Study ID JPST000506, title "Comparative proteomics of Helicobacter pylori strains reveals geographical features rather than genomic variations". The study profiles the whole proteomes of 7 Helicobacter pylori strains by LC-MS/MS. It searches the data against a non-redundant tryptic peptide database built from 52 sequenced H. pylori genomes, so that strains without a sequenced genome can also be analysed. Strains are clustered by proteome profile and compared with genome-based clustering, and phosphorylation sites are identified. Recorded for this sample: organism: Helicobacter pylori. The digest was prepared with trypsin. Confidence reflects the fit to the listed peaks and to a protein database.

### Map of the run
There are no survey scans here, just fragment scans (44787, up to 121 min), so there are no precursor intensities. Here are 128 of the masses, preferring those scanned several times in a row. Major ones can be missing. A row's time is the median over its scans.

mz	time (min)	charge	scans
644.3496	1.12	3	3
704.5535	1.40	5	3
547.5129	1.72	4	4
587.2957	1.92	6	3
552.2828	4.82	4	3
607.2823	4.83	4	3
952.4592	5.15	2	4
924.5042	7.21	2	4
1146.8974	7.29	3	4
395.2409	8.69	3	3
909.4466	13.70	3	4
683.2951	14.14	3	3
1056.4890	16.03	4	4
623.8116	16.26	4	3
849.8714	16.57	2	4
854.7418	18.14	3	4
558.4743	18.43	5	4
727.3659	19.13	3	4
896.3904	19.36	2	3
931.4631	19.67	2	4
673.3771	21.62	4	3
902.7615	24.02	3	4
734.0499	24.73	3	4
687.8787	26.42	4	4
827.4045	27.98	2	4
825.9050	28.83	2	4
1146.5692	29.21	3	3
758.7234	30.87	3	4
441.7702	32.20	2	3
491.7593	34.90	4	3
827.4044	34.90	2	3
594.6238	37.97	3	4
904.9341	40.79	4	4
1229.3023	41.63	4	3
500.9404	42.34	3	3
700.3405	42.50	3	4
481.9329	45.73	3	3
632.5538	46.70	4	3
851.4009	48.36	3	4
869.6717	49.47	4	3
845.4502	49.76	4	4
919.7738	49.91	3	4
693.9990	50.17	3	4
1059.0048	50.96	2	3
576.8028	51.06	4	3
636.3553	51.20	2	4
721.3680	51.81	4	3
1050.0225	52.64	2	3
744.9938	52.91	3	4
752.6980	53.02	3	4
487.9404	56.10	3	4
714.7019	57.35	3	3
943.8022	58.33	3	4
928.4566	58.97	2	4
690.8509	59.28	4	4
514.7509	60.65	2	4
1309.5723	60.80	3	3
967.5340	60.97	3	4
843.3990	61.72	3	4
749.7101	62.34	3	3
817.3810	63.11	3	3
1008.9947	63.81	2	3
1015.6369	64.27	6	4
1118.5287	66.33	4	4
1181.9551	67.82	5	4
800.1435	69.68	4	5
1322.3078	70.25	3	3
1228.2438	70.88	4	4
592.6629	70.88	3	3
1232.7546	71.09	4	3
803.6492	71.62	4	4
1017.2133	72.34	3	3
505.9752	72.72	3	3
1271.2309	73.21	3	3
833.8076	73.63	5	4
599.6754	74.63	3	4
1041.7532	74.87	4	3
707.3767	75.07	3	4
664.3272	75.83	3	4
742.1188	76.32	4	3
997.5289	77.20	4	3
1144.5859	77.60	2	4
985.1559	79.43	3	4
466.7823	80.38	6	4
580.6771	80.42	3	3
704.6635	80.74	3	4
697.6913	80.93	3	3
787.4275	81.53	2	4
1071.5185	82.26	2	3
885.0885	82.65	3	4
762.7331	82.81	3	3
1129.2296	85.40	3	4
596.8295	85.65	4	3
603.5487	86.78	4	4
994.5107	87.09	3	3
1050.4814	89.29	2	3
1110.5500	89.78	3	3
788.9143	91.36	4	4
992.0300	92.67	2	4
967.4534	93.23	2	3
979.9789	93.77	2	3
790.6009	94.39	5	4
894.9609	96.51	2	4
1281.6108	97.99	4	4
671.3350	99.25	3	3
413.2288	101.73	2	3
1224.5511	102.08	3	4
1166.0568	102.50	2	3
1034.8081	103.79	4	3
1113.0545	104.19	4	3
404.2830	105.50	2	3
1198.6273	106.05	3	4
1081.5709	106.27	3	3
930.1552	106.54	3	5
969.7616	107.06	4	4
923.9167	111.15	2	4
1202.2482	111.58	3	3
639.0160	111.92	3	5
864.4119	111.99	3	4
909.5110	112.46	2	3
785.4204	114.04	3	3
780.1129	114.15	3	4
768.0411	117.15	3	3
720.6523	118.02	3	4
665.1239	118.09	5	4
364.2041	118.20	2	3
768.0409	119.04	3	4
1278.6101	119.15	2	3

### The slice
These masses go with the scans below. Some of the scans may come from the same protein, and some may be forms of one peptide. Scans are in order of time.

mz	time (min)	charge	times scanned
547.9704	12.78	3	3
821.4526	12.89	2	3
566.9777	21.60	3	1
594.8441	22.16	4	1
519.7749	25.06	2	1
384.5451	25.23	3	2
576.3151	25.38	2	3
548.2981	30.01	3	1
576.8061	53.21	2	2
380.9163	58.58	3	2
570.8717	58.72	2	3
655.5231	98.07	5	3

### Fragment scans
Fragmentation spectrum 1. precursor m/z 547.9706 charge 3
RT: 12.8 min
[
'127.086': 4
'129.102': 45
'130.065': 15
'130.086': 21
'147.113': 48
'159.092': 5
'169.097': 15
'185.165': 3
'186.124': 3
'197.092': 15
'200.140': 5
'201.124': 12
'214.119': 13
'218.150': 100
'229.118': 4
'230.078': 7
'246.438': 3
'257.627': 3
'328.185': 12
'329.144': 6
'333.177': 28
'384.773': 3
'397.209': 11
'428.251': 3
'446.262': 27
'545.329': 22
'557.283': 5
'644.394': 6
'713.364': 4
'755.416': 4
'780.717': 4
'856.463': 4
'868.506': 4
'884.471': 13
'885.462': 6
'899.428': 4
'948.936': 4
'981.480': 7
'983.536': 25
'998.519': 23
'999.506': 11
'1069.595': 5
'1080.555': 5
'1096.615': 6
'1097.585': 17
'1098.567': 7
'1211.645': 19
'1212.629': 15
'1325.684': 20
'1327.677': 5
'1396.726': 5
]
Peptide call: VNDIVRDWVVLDAK
Est. probability: 0.99
Ions assigned: 129.102 (y1-H2O), 130.086 (y1-NH3), 147.113 (y1), 159.092 (W immonium), 186.124 (a2), 197.092 (b2-NH3), 200.140 (y2-H2O), 201.124 (y2-NH3), 214.119 (b2), 218.150 (y2), 229.118 (int. DI), 230.078 (int. ND), 328.185 (int. DIV), 329.144 (b3), 333.177 (y3), 428.251 (y4-H2O), 446.262 (y4), 545.329 (y5), 557.283 (int. VRDW), 644.394 (y6), 981.480 (b8-NH3), 1080.555 (b9-NH3)

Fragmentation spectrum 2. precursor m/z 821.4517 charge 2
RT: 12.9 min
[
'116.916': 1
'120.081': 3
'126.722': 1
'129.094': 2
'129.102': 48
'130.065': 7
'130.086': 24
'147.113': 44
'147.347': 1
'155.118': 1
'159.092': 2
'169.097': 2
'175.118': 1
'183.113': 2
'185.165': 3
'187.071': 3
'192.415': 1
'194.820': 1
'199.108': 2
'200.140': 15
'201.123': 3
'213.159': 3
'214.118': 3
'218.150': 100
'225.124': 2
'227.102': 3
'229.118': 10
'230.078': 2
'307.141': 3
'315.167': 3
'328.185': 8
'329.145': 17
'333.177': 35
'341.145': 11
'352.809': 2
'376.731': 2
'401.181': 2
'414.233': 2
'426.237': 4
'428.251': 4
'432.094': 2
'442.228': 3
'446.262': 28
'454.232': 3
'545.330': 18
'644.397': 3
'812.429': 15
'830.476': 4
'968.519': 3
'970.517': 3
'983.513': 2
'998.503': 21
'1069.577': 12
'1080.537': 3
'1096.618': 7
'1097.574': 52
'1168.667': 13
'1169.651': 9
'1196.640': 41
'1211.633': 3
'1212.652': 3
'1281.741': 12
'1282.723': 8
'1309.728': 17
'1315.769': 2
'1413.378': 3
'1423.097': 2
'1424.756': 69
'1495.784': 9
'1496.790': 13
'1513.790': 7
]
The same neutral mass as scan 1, at another charge and at about the same time. Recurring here: that scan's b2, b3, y1, y2, y3, y4, y5 and y6.
Peptide call: VNDIVRDWVVLDAK
Est. probability: 0.99
Ions assigned: 129.102 (y1-H2O), 130.086 (y1-NH3), 147.113 (y1), 159.092 (W immonium), 185.165 (int. IV-CO), 187.071 (int. DA), 200.140 (y2-H2O), 201.123 (y2-NH3), 213.159 (int. IV), 214.118 (b2), 218.150 (y2), 229.118 (int. DI), 230.078 (int. ND), 315.167 (y3-H2O), 328.185 (int. DIV), 329.145 (b3), 333.177 (y3), 401.181 (int. DWV), 414.233 (a4), 428.251 (y4-H2O), 442.228 (b4), 446.262 (y4), 545.330 (y5), 644.397 (y6), 812.429 (b7), 830.476 (y7), 970.517 (a8), 998.503 (b8), 1069.577 (a9), 1080.537 (b9-NH3), 1097.574 (b9), 1196.640 (b10), 1281.741 (a11), 1282.723 (a11 13C), 1309.728 (b11), 1424.756 (b12), 1495.784 (b13), 1496.790 (b13 13C)

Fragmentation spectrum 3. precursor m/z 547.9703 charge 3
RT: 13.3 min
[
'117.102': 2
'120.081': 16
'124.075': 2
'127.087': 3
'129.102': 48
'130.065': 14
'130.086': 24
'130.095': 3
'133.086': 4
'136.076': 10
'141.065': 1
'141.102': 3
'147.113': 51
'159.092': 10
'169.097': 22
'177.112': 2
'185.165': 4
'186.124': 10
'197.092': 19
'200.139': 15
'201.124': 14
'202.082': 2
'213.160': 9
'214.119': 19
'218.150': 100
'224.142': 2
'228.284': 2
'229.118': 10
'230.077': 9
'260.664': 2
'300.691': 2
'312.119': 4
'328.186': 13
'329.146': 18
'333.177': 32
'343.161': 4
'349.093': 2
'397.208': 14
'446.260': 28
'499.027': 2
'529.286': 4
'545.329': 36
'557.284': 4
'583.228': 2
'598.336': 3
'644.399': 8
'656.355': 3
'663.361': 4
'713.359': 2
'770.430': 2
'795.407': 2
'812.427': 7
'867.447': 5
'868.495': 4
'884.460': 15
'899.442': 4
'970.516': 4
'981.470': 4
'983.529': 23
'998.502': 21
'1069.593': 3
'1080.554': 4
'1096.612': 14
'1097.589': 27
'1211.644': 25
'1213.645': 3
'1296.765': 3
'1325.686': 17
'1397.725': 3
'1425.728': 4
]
Same neutral mass as scan 2, in a different charge state and at about the same time. Shared peaks include that scan's b7, b8, y1, y2, y3, y4, y5 and y6.
Peptide call: VNDIVRDWVVLDAK
Est. probability: 0.99
Ions assigned: 129.102 (y1-H2O), 130.086 (y1-NH3), 147.113 (y1), 159.092 (W immonium), 185.165 (int. IV-CO), 186.124 (a2), 197.092 (b2-NH3), 200.139 (y2-H2O), 201.124 (y2-NH3), 202.082 (int. ND-CO), 213.160 (int. IV), 214.119 (b2), 218.150 (y2), 229.118 (int. DI), 230.077 (int. ND), 312.119 (b3-NH3), 328.186 (int. DIV), 329.146 (b3), 333.177 (y3), 343.161 (int. NDI), 446.260 (y4), 545.329 (y5), 557.284 (int. VRDW), 644.399 (y6), 795.407 (b7-NH3), 812.427 (b7), 970.516 (a8), 981.470 (b8-NH3), 998.502 (b8), 1080.554 (b9-NH3)

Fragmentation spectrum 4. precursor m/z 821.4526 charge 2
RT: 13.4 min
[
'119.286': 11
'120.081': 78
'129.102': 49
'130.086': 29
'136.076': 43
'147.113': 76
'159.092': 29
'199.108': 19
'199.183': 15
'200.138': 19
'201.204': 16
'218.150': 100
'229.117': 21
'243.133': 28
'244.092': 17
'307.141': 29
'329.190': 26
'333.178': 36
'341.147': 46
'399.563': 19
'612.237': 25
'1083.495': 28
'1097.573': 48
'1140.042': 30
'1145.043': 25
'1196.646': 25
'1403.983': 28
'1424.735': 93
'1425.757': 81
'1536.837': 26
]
Same neutral mass as scan 1, in a different charge state. Shared peaks include that scan's y1, y2 and y3.
Peptide call: VNDIVRDWVVLDAK
Est. probability: 0.90
Ions assigned: 129.102 (y1-H2O), 130.086 (y1-NH3), 147.113 (y1), 159.092 (W immonium), 200.138 (y2-H2O), 218.150 (y2), 333.178 (y3), 1097.573 (b9), 1196.646 (b10)

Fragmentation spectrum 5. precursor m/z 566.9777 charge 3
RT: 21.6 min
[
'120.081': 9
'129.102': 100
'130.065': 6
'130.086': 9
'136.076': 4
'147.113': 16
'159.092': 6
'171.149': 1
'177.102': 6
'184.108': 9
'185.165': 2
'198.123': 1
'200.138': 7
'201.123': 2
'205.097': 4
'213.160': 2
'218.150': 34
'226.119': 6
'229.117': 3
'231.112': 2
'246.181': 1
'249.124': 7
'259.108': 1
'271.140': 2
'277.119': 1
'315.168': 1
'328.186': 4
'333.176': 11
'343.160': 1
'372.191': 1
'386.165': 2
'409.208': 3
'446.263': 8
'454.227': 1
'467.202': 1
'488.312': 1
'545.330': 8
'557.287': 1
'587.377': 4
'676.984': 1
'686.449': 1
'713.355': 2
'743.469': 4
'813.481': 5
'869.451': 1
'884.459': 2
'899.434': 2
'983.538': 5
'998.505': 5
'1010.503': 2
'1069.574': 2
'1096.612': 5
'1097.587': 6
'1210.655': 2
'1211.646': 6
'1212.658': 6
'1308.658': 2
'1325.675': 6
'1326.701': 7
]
Relative to scan 4, this peptide measures about 57.02 Da heavier. Recurring here: that scan's y1, y2 and y3.
Peptide call: [Carbamidomethyl]-VNDIVRDWVVLDAK
Est. probability: 0.75
Also possible: other (0.25)
Ions assigned: 129.102 (a1), 130.086 (y1-NH3), 147.113 (y1), 159.092 (W immonium), 185.165 (int. IV-CO), 200.138 (y2-H2O), 201.123 (y2-NH3), 213.160 (int. IV), 218.150 (y2), 229.117 (int. DI), 271.140 (b2), 315.168 (y3-H2O), 328.186 (int. DIV), 333.176 (y3), 343.160 (int. NDI), 386.165 (b3), 446.263 (y4), 545.330 (y5), 557.287 (int. VRDW), 869.451 (b7)

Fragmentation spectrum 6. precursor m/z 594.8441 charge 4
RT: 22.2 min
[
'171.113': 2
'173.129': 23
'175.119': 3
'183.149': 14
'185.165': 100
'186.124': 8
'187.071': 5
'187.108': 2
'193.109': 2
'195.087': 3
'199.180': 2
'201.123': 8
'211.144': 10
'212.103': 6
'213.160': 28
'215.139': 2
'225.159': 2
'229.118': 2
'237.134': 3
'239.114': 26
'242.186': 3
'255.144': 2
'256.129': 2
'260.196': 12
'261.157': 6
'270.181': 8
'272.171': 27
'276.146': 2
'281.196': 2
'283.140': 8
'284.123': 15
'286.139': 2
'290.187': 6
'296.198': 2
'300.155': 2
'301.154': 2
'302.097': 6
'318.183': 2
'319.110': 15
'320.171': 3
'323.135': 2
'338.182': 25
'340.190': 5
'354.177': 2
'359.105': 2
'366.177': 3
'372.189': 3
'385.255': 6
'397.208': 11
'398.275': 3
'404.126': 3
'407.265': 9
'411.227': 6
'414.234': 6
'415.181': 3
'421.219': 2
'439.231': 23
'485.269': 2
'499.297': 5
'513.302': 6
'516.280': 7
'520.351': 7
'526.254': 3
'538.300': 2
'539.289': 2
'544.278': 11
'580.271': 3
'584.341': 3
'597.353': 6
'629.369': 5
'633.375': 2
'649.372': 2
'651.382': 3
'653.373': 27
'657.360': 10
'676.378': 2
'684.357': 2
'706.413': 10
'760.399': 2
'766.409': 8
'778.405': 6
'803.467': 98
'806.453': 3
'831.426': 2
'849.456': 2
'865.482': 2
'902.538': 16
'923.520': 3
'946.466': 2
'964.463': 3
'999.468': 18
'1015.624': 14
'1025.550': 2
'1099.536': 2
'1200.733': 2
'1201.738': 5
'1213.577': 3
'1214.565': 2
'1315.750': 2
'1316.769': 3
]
Peptide call: LVTVHTPIEAN[Deamidated]GKLVPGELFLK
Est. probability: 0.90
Ions assigned: 185.165 (a2), 213.160 (b2), 242.186 (y2-H2O), 260.196 (y2), 284.123 (int. PGE), 296.198 (b3-H2O), 300.155 (int. GEL), 301.154 (int. N[Deamidated]GK), 320.171 (int. TVH-H2O), 338.182 (int. TVH), 340.190 (int. PIE), 372.189 (int. AN[Deamidated]GK), 397.208 (int. PGEL), 398.275 (int. GKLV), 407.265 (y3), 411.227 (int. PIEA), 414.234 (int. N[Deamidated]GKL), 439.231 (int. TVHT), 520.351 (y4), 526.254 (int. PIEAN[Deamidated]), 544.278 (int. PGELF), 633.375 (b6-H2O), 651.382 (b6), 657.360 (b19^3), 706.413 (y6), 803.467 (y7), 806.453 (y15-NH3^2), 902.538 (y8), 1015.624 (y9), 1200.733 (y11), 1315.750 (y12), 1316.769 (y12 13C)

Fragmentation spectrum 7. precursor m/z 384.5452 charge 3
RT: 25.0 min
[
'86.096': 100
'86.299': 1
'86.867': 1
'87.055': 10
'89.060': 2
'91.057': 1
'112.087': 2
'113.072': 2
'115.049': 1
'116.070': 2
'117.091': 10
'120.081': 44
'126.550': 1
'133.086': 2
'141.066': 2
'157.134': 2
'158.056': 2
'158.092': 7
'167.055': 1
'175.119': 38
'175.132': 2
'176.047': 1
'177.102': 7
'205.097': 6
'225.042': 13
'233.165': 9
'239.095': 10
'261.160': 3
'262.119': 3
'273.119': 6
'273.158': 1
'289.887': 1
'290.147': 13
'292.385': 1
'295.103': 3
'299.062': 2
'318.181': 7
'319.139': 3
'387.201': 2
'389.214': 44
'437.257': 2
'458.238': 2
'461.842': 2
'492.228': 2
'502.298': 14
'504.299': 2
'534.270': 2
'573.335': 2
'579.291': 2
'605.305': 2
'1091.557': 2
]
Peptide call: IFGFNALVDR
Est. probability: 0.99
Ions assigned: 86.096 (L/I immonium), 87.055 (N immonium), 112.087 (R-NH3 immonium), 120.081 (F immonium), 158.092 (y1-NH3), 175.119 (y1), 177.102 (int. FG-CO), 205.097 (int. FG), 233.165 (a2), 261.160 (b2), 262.119 (int. FN), 273.119 (y2-NH3), 290.147 (y2), 318.181 (b3), 319.139 (int. GFN), 389.214 (y3), 502.298 (y4), 573.335 (y5), 579.291 (b5)

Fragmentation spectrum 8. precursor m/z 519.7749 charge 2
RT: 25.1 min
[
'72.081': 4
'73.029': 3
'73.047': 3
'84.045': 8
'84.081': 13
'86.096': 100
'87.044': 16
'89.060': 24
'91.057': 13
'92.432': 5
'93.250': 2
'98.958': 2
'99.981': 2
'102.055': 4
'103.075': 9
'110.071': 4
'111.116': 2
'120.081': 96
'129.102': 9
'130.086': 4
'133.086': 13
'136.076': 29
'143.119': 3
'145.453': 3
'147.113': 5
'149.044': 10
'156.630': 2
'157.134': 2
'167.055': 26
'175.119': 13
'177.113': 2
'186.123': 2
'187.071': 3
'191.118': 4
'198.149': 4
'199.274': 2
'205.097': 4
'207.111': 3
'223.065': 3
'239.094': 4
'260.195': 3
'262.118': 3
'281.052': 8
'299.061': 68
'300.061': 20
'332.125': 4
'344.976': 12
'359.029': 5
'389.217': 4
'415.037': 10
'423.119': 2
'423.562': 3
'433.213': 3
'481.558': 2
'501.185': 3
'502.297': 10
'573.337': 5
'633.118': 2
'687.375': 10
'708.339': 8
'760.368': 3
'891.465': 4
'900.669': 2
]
Compared with scan 7, the neutral mass is about 113.08 Da lighter. Shared peaks include that scan's y1, y3, y4 and y5. Shifted by that mass: that scan's b3 to 205.097 (b2 here).
Peptide call: FGFNALVDR
Est. probability: 0.90
Ions assigned: 72.081 (V immonium), 86.096 (L/I immonium), 120.081 (F immonium), 175.119 (y1), 205.097 (b2), 389.217 (y3), 502.297 (y4), 573.337 (y5), 687.375 (y6), 891.465 (y8)

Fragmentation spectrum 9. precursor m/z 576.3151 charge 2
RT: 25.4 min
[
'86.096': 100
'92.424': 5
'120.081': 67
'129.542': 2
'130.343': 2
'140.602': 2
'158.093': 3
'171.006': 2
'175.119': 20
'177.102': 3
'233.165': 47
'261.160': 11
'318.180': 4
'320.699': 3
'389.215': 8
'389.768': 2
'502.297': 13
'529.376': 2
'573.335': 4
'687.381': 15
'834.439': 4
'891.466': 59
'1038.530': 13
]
The same neutral mass as scan 7, in a different charge state and at about the same time. Recurring here: scan 7's b2, b3, y1, y3, y4 and y5.
Peptide call: IFGFNALVDR
Est. probability: 0.99
Ions assigned: 86.096 (L/I immonium), 120.081 (F immonium), 158.093 (y1-NH3), 175.119 (y1), 233.165 (a2), 261.160 (b2), 318.180 (b3), 389.215 (y3), 502.297 (y4), 573.335 (y5), 687.381 (y6), 834.439 (y7), 891.466 (y8), 1038.530 (y9)

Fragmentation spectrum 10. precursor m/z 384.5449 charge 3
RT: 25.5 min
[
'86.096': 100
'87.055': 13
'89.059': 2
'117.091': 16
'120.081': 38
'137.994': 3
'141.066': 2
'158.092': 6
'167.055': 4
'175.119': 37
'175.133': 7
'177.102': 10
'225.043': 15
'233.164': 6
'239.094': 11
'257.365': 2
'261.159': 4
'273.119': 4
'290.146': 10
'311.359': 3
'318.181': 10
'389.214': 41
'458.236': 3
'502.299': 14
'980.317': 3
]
Same precursor as scan 7. Recurring here: that scan's b2, b3, y1, y2, y3 and y4.
Peptide call: IFGFNALVDR
Est. probability: 0.99
Ions assigned: 86.096 (L/I immonium), 87.055 (N immonium), 120.081 (F immonium), 158.092 (y1-NH3), 175.119 (y1), 233.164 (a2), 261.159 (b2), 273.119 (y2-NH3), 290.146 (y2), 318.181 (b3), 389.214 (y3), 502.299 (y4)

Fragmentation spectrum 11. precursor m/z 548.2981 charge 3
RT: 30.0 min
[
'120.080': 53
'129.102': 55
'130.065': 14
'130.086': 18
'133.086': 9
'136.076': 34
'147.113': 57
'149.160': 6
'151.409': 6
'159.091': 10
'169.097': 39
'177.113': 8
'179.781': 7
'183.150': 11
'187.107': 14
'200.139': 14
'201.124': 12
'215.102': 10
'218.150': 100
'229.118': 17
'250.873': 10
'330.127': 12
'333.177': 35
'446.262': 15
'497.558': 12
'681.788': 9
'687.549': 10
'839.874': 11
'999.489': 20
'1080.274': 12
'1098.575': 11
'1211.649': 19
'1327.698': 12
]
Compared with scan 4, the neutral mass is about 0.98 Da heavier. Recurring here: scan 4's y1, y2 and y3.
Peptide call: VN[Deamidated]DIVRDWVVLDAK
Est. probability: 0.98
Ions assigned: 129.102 (y1-H2O), 130.086 (y1-NH3), 147.113 (y1), 159.091 (W immonium), 187.107 (a2), 200.139 (y2-H2O), 201.124 (y2-NH3), 215.102 (b2), 218.150 (y2), 229.118 (int. DI), 330.127 (b3), 333.177 (y3), 446.262 (y4), 999.489 (b8)

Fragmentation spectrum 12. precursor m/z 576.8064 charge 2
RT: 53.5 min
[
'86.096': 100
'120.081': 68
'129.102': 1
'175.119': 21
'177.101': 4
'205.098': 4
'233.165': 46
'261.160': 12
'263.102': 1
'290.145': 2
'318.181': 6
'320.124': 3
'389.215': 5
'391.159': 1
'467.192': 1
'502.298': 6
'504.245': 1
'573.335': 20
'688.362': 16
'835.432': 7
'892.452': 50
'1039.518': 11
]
Against scan 9, the neutral mass is about 0.98 Da heavier. Shared peaks include that scan's b2, b3, y1, y3, y4 and y5. Shifted by that mass: scan 9's y6 to 688.362, y7 to 835.432, y8 to 892.452, y9 to 1039.518.
Peptide call: IFGFN[Deamidated]ALVDR
Est. probability: 0.99
Ions assigned: 86.096 (L/I immonium), 120.081 (F immonium), 175.119 (y1), 177.101 (int. FG-CO), 205.098 (int. FG), 233.165 (a2), 261.160 (b2), 263.102 (int. FN[Deamidated]), 290.145 (y2), 318.181 (b3), 320.124 (int. GFN[Deamidated]), 389.215 (y3), 391.159 (int. GFN[Deamidated]A), 467.192 (int. FGFN[Deamidated]), 502.298 (y4), 573.335 (y5), 688.362 (y6), 835.432 (y7), 892.452 (y8), 1039.518 (y9)

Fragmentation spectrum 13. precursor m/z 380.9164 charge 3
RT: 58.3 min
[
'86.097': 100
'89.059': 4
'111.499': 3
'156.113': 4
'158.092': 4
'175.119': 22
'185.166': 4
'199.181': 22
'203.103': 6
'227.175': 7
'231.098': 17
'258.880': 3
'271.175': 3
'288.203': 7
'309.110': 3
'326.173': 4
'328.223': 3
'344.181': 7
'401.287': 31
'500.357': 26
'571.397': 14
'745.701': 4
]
Peptide call: LITEIAVLLR
Est. probability: 0.99
Ions assigned: 86.097 (L/I immonium), 158.092 (y1-NH3), 175.119 (y1), 199.181 (a2), 203.103 (int. TE-CO), 227.175 (b2), 231.098 (int. TE), 271.175 (y2-NH3), 288.203 (y2), 326.173 (int. ITE-H2O), 328.223 (b3), 344.181 (int. ITE), 401.287 (y3), 500.357 (y4), 571.397 (y5)

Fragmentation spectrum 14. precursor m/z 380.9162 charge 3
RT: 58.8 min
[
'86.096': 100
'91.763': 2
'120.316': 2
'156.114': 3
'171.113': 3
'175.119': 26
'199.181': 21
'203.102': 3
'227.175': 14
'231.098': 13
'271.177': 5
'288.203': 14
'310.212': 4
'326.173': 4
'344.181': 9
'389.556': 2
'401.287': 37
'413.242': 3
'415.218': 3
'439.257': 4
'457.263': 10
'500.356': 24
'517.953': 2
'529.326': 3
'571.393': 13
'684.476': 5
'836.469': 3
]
Same precursor as scan 13. Recurring here: that scan's b2, y1, y2, y3, y4 and y5.
Peptide call: LITEIAVLLR
Est. probability: 0.99
Ions assigned: 86.096 (L/I immonium), 171.113 (int. AV), 175.119 (y1), 199.181 (a2), 203.102 (int. TE-CO), 227.175 (b2), 231.098 (int. TE), 271.177 (y2-NH3), 288.203 (y2), 310.212 (b3-H2O), 326.173 (int. ITE-H2O), 344.181 (int. ITE), 401.287 (y3), 413.242 (int. EIAV), 415.218 (int. TEIA), 439.257 (b4-H2O), 457.263 (b4), 500.356 (y4), 571.393 (y5), 684.476 (y6)

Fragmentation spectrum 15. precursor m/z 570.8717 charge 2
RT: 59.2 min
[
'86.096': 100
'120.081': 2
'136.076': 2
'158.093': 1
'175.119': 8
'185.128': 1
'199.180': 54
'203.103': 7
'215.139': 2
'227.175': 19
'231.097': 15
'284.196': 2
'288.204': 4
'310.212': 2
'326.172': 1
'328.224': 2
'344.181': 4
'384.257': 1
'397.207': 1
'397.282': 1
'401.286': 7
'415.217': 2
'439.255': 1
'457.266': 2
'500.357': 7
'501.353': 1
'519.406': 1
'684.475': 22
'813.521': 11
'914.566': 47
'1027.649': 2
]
Same neutral mass as scan 13, in a different charge state. Recurring here: scan 13's b2, b3, y1, y2, y3 and y4.
Peptide call: LITEIAVLLR
Est. probability: 0.99
Ions assigned: 86.096 (L/I immonium), 158.093 (y1-NH3), 175.119 (y1), 185.128 (int. IA), 199.180 (a2), 203.103 (int. TE-CO), 215.139 (int. IT), 227.175 (b2), 231.097 (int. TE), 284.196 (int. IAV), 288.204 (y2), 310.212 (b3-H2O), 326.172 (int. ITE-H2O), 328.224 (b3), 344.181 (int. ITE), 384.257 (y3-NH3), 397.282 (int. IAVL), 401.286 (y3), 415.217 (int. TEIA), 439.255 (b4-H2O), 457.266 (b4), 500.357 (y4), 501.353 (y4 13C), 684.475 (y6), 813.521 (y7), 914.566 (y8), 1027.649 (y9)

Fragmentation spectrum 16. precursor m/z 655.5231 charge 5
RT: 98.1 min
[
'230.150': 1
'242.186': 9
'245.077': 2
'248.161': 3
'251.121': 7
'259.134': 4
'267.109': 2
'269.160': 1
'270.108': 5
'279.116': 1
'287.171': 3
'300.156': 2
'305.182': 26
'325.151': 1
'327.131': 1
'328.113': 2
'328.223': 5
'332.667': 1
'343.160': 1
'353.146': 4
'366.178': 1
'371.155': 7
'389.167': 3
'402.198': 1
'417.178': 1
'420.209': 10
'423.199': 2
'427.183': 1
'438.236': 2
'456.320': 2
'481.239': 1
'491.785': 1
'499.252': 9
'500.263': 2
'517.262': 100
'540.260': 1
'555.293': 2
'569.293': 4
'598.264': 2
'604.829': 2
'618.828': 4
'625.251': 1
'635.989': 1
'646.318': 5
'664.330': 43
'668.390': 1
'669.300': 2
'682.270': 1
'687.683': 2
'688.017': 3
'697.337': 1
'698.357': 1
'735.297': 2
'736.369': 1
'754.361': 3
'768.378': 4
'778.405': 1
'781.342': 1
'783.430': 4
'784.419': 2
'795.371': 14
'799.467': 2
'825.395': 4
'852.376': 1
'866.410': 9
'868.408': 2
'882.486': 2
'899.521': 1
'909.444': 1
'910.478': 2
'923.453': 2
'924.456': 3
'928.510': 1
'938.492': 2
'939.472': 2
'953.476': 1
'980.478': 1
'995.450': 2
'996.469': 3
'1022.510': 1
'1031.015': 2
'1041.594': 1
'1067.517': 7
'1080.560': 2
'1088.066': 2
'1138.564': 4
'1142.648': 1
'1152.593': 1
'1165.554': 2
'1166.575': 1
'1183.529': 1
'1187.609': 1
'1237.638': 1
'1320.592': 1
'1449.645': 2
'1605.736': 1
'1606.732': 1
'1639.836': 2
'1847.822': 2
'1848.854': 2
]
Peptide call: TLLKPDDVMDGVASMIH[Carbamidomethyl]EVGIEAMFPDGTK
Est. probability: 0.35
Also possible: TLLKPDDVM[Carbamidomethyl]DGVASMIHEVGIEAMFPDGTK (0.15); TLLKPDDVMDGVASM[Carbamidomethyl]IHEVGIEAMFPDGTK (0.15); TLLKPDDVMD[Carbamidomethyl]GVASMIHEVGIEAMFPDGTK (0.05); other (0.30)
Ions assigned under the best match: 230.150 (y2-H2O), 242.186 (int. LK), 248.161 (y2), 251.121 (int. MF-CO), 259.134 (y5^2), 270.108 (int. PDG), 279.116 (int. MF), 287.171 (y3-H2O), 300.156 (int. GIE), 305.182 (y3), 328.113 (int. PDD), 328.223 (b3), 332.667 (y6^2), 343.160 (int. DGVA), 371.155 (int. PDGT), 402.198 (y4-H2O), 417.178 (int. FPDG), 420.209 (y4), 423.199 (int. H[Carbamidomethyl]EV), 427.183 (int. PDDV), 456.320 (b4), 499.252 (y5-H2O), 500.263 (y5-H2O 13C), 517.262 (y5), 646.318 (y6-H2O), 664.330 (y6), 697.337 (y13^2), 754.361 (y21^3), 783.430 (b7), 795.371 (y7), 866.410 (y8), 882.486 (b8), 995.450 (y9), 1165.554 (y11), 1166.575 (y11 13C)

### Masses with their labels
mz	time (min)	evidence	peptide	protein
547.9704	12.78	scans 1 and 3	VNDIVRDWVVLDAK	rplM
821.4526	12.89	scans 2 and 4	VNDIVRDWVVLDAK	rplM
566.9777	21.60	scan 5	[Carbamidomethyl]-VNDIVRDWVVLDAK (uncertain)	rplM, if the peptide is right
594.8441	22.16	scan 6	LVTVHTPIEAN[Deamidated]GKLVPGELFLK	ureA
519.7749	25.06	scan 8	FGFNALVDR	ureA
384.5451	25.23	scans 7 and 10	IFGFNALVDR	ureA
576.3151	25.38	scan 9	IFGFNALVDR	ureA
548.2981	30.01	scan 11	VN[Deamidated]DIVRDWVVLDAK	rplM
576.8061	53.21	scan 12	IFGFN[Deamidated]ALVDR	ureA
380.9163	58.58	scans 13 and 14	LITEIAVLLR	rplM
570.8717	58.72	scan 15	LITEIAVLLR	rplM
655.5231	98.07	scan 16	TLLKPDDVMDGVASMIH[Carbamidomethyl]EVGIEAMFPDGTK (only a guess)	ureA, if the peptide is right

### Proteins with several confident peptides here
- Scans 1, 2, 3, 4, 11, 13, 14 and 15: 2 peptides of Large ribosomal subunit protein uL13 (rplM, P56038). These scans cover residues 7-20 and 27-36 of its 141 residues. Scan 5 may belong here too.
- Scans 6, 7, 8, 9, 10 and 12: 3 peptides of Urease subunit alpha (ureA, P14916). These scans cover residues 93-114 and 195-204 of its 238 residues. Scan 16 may belong here too.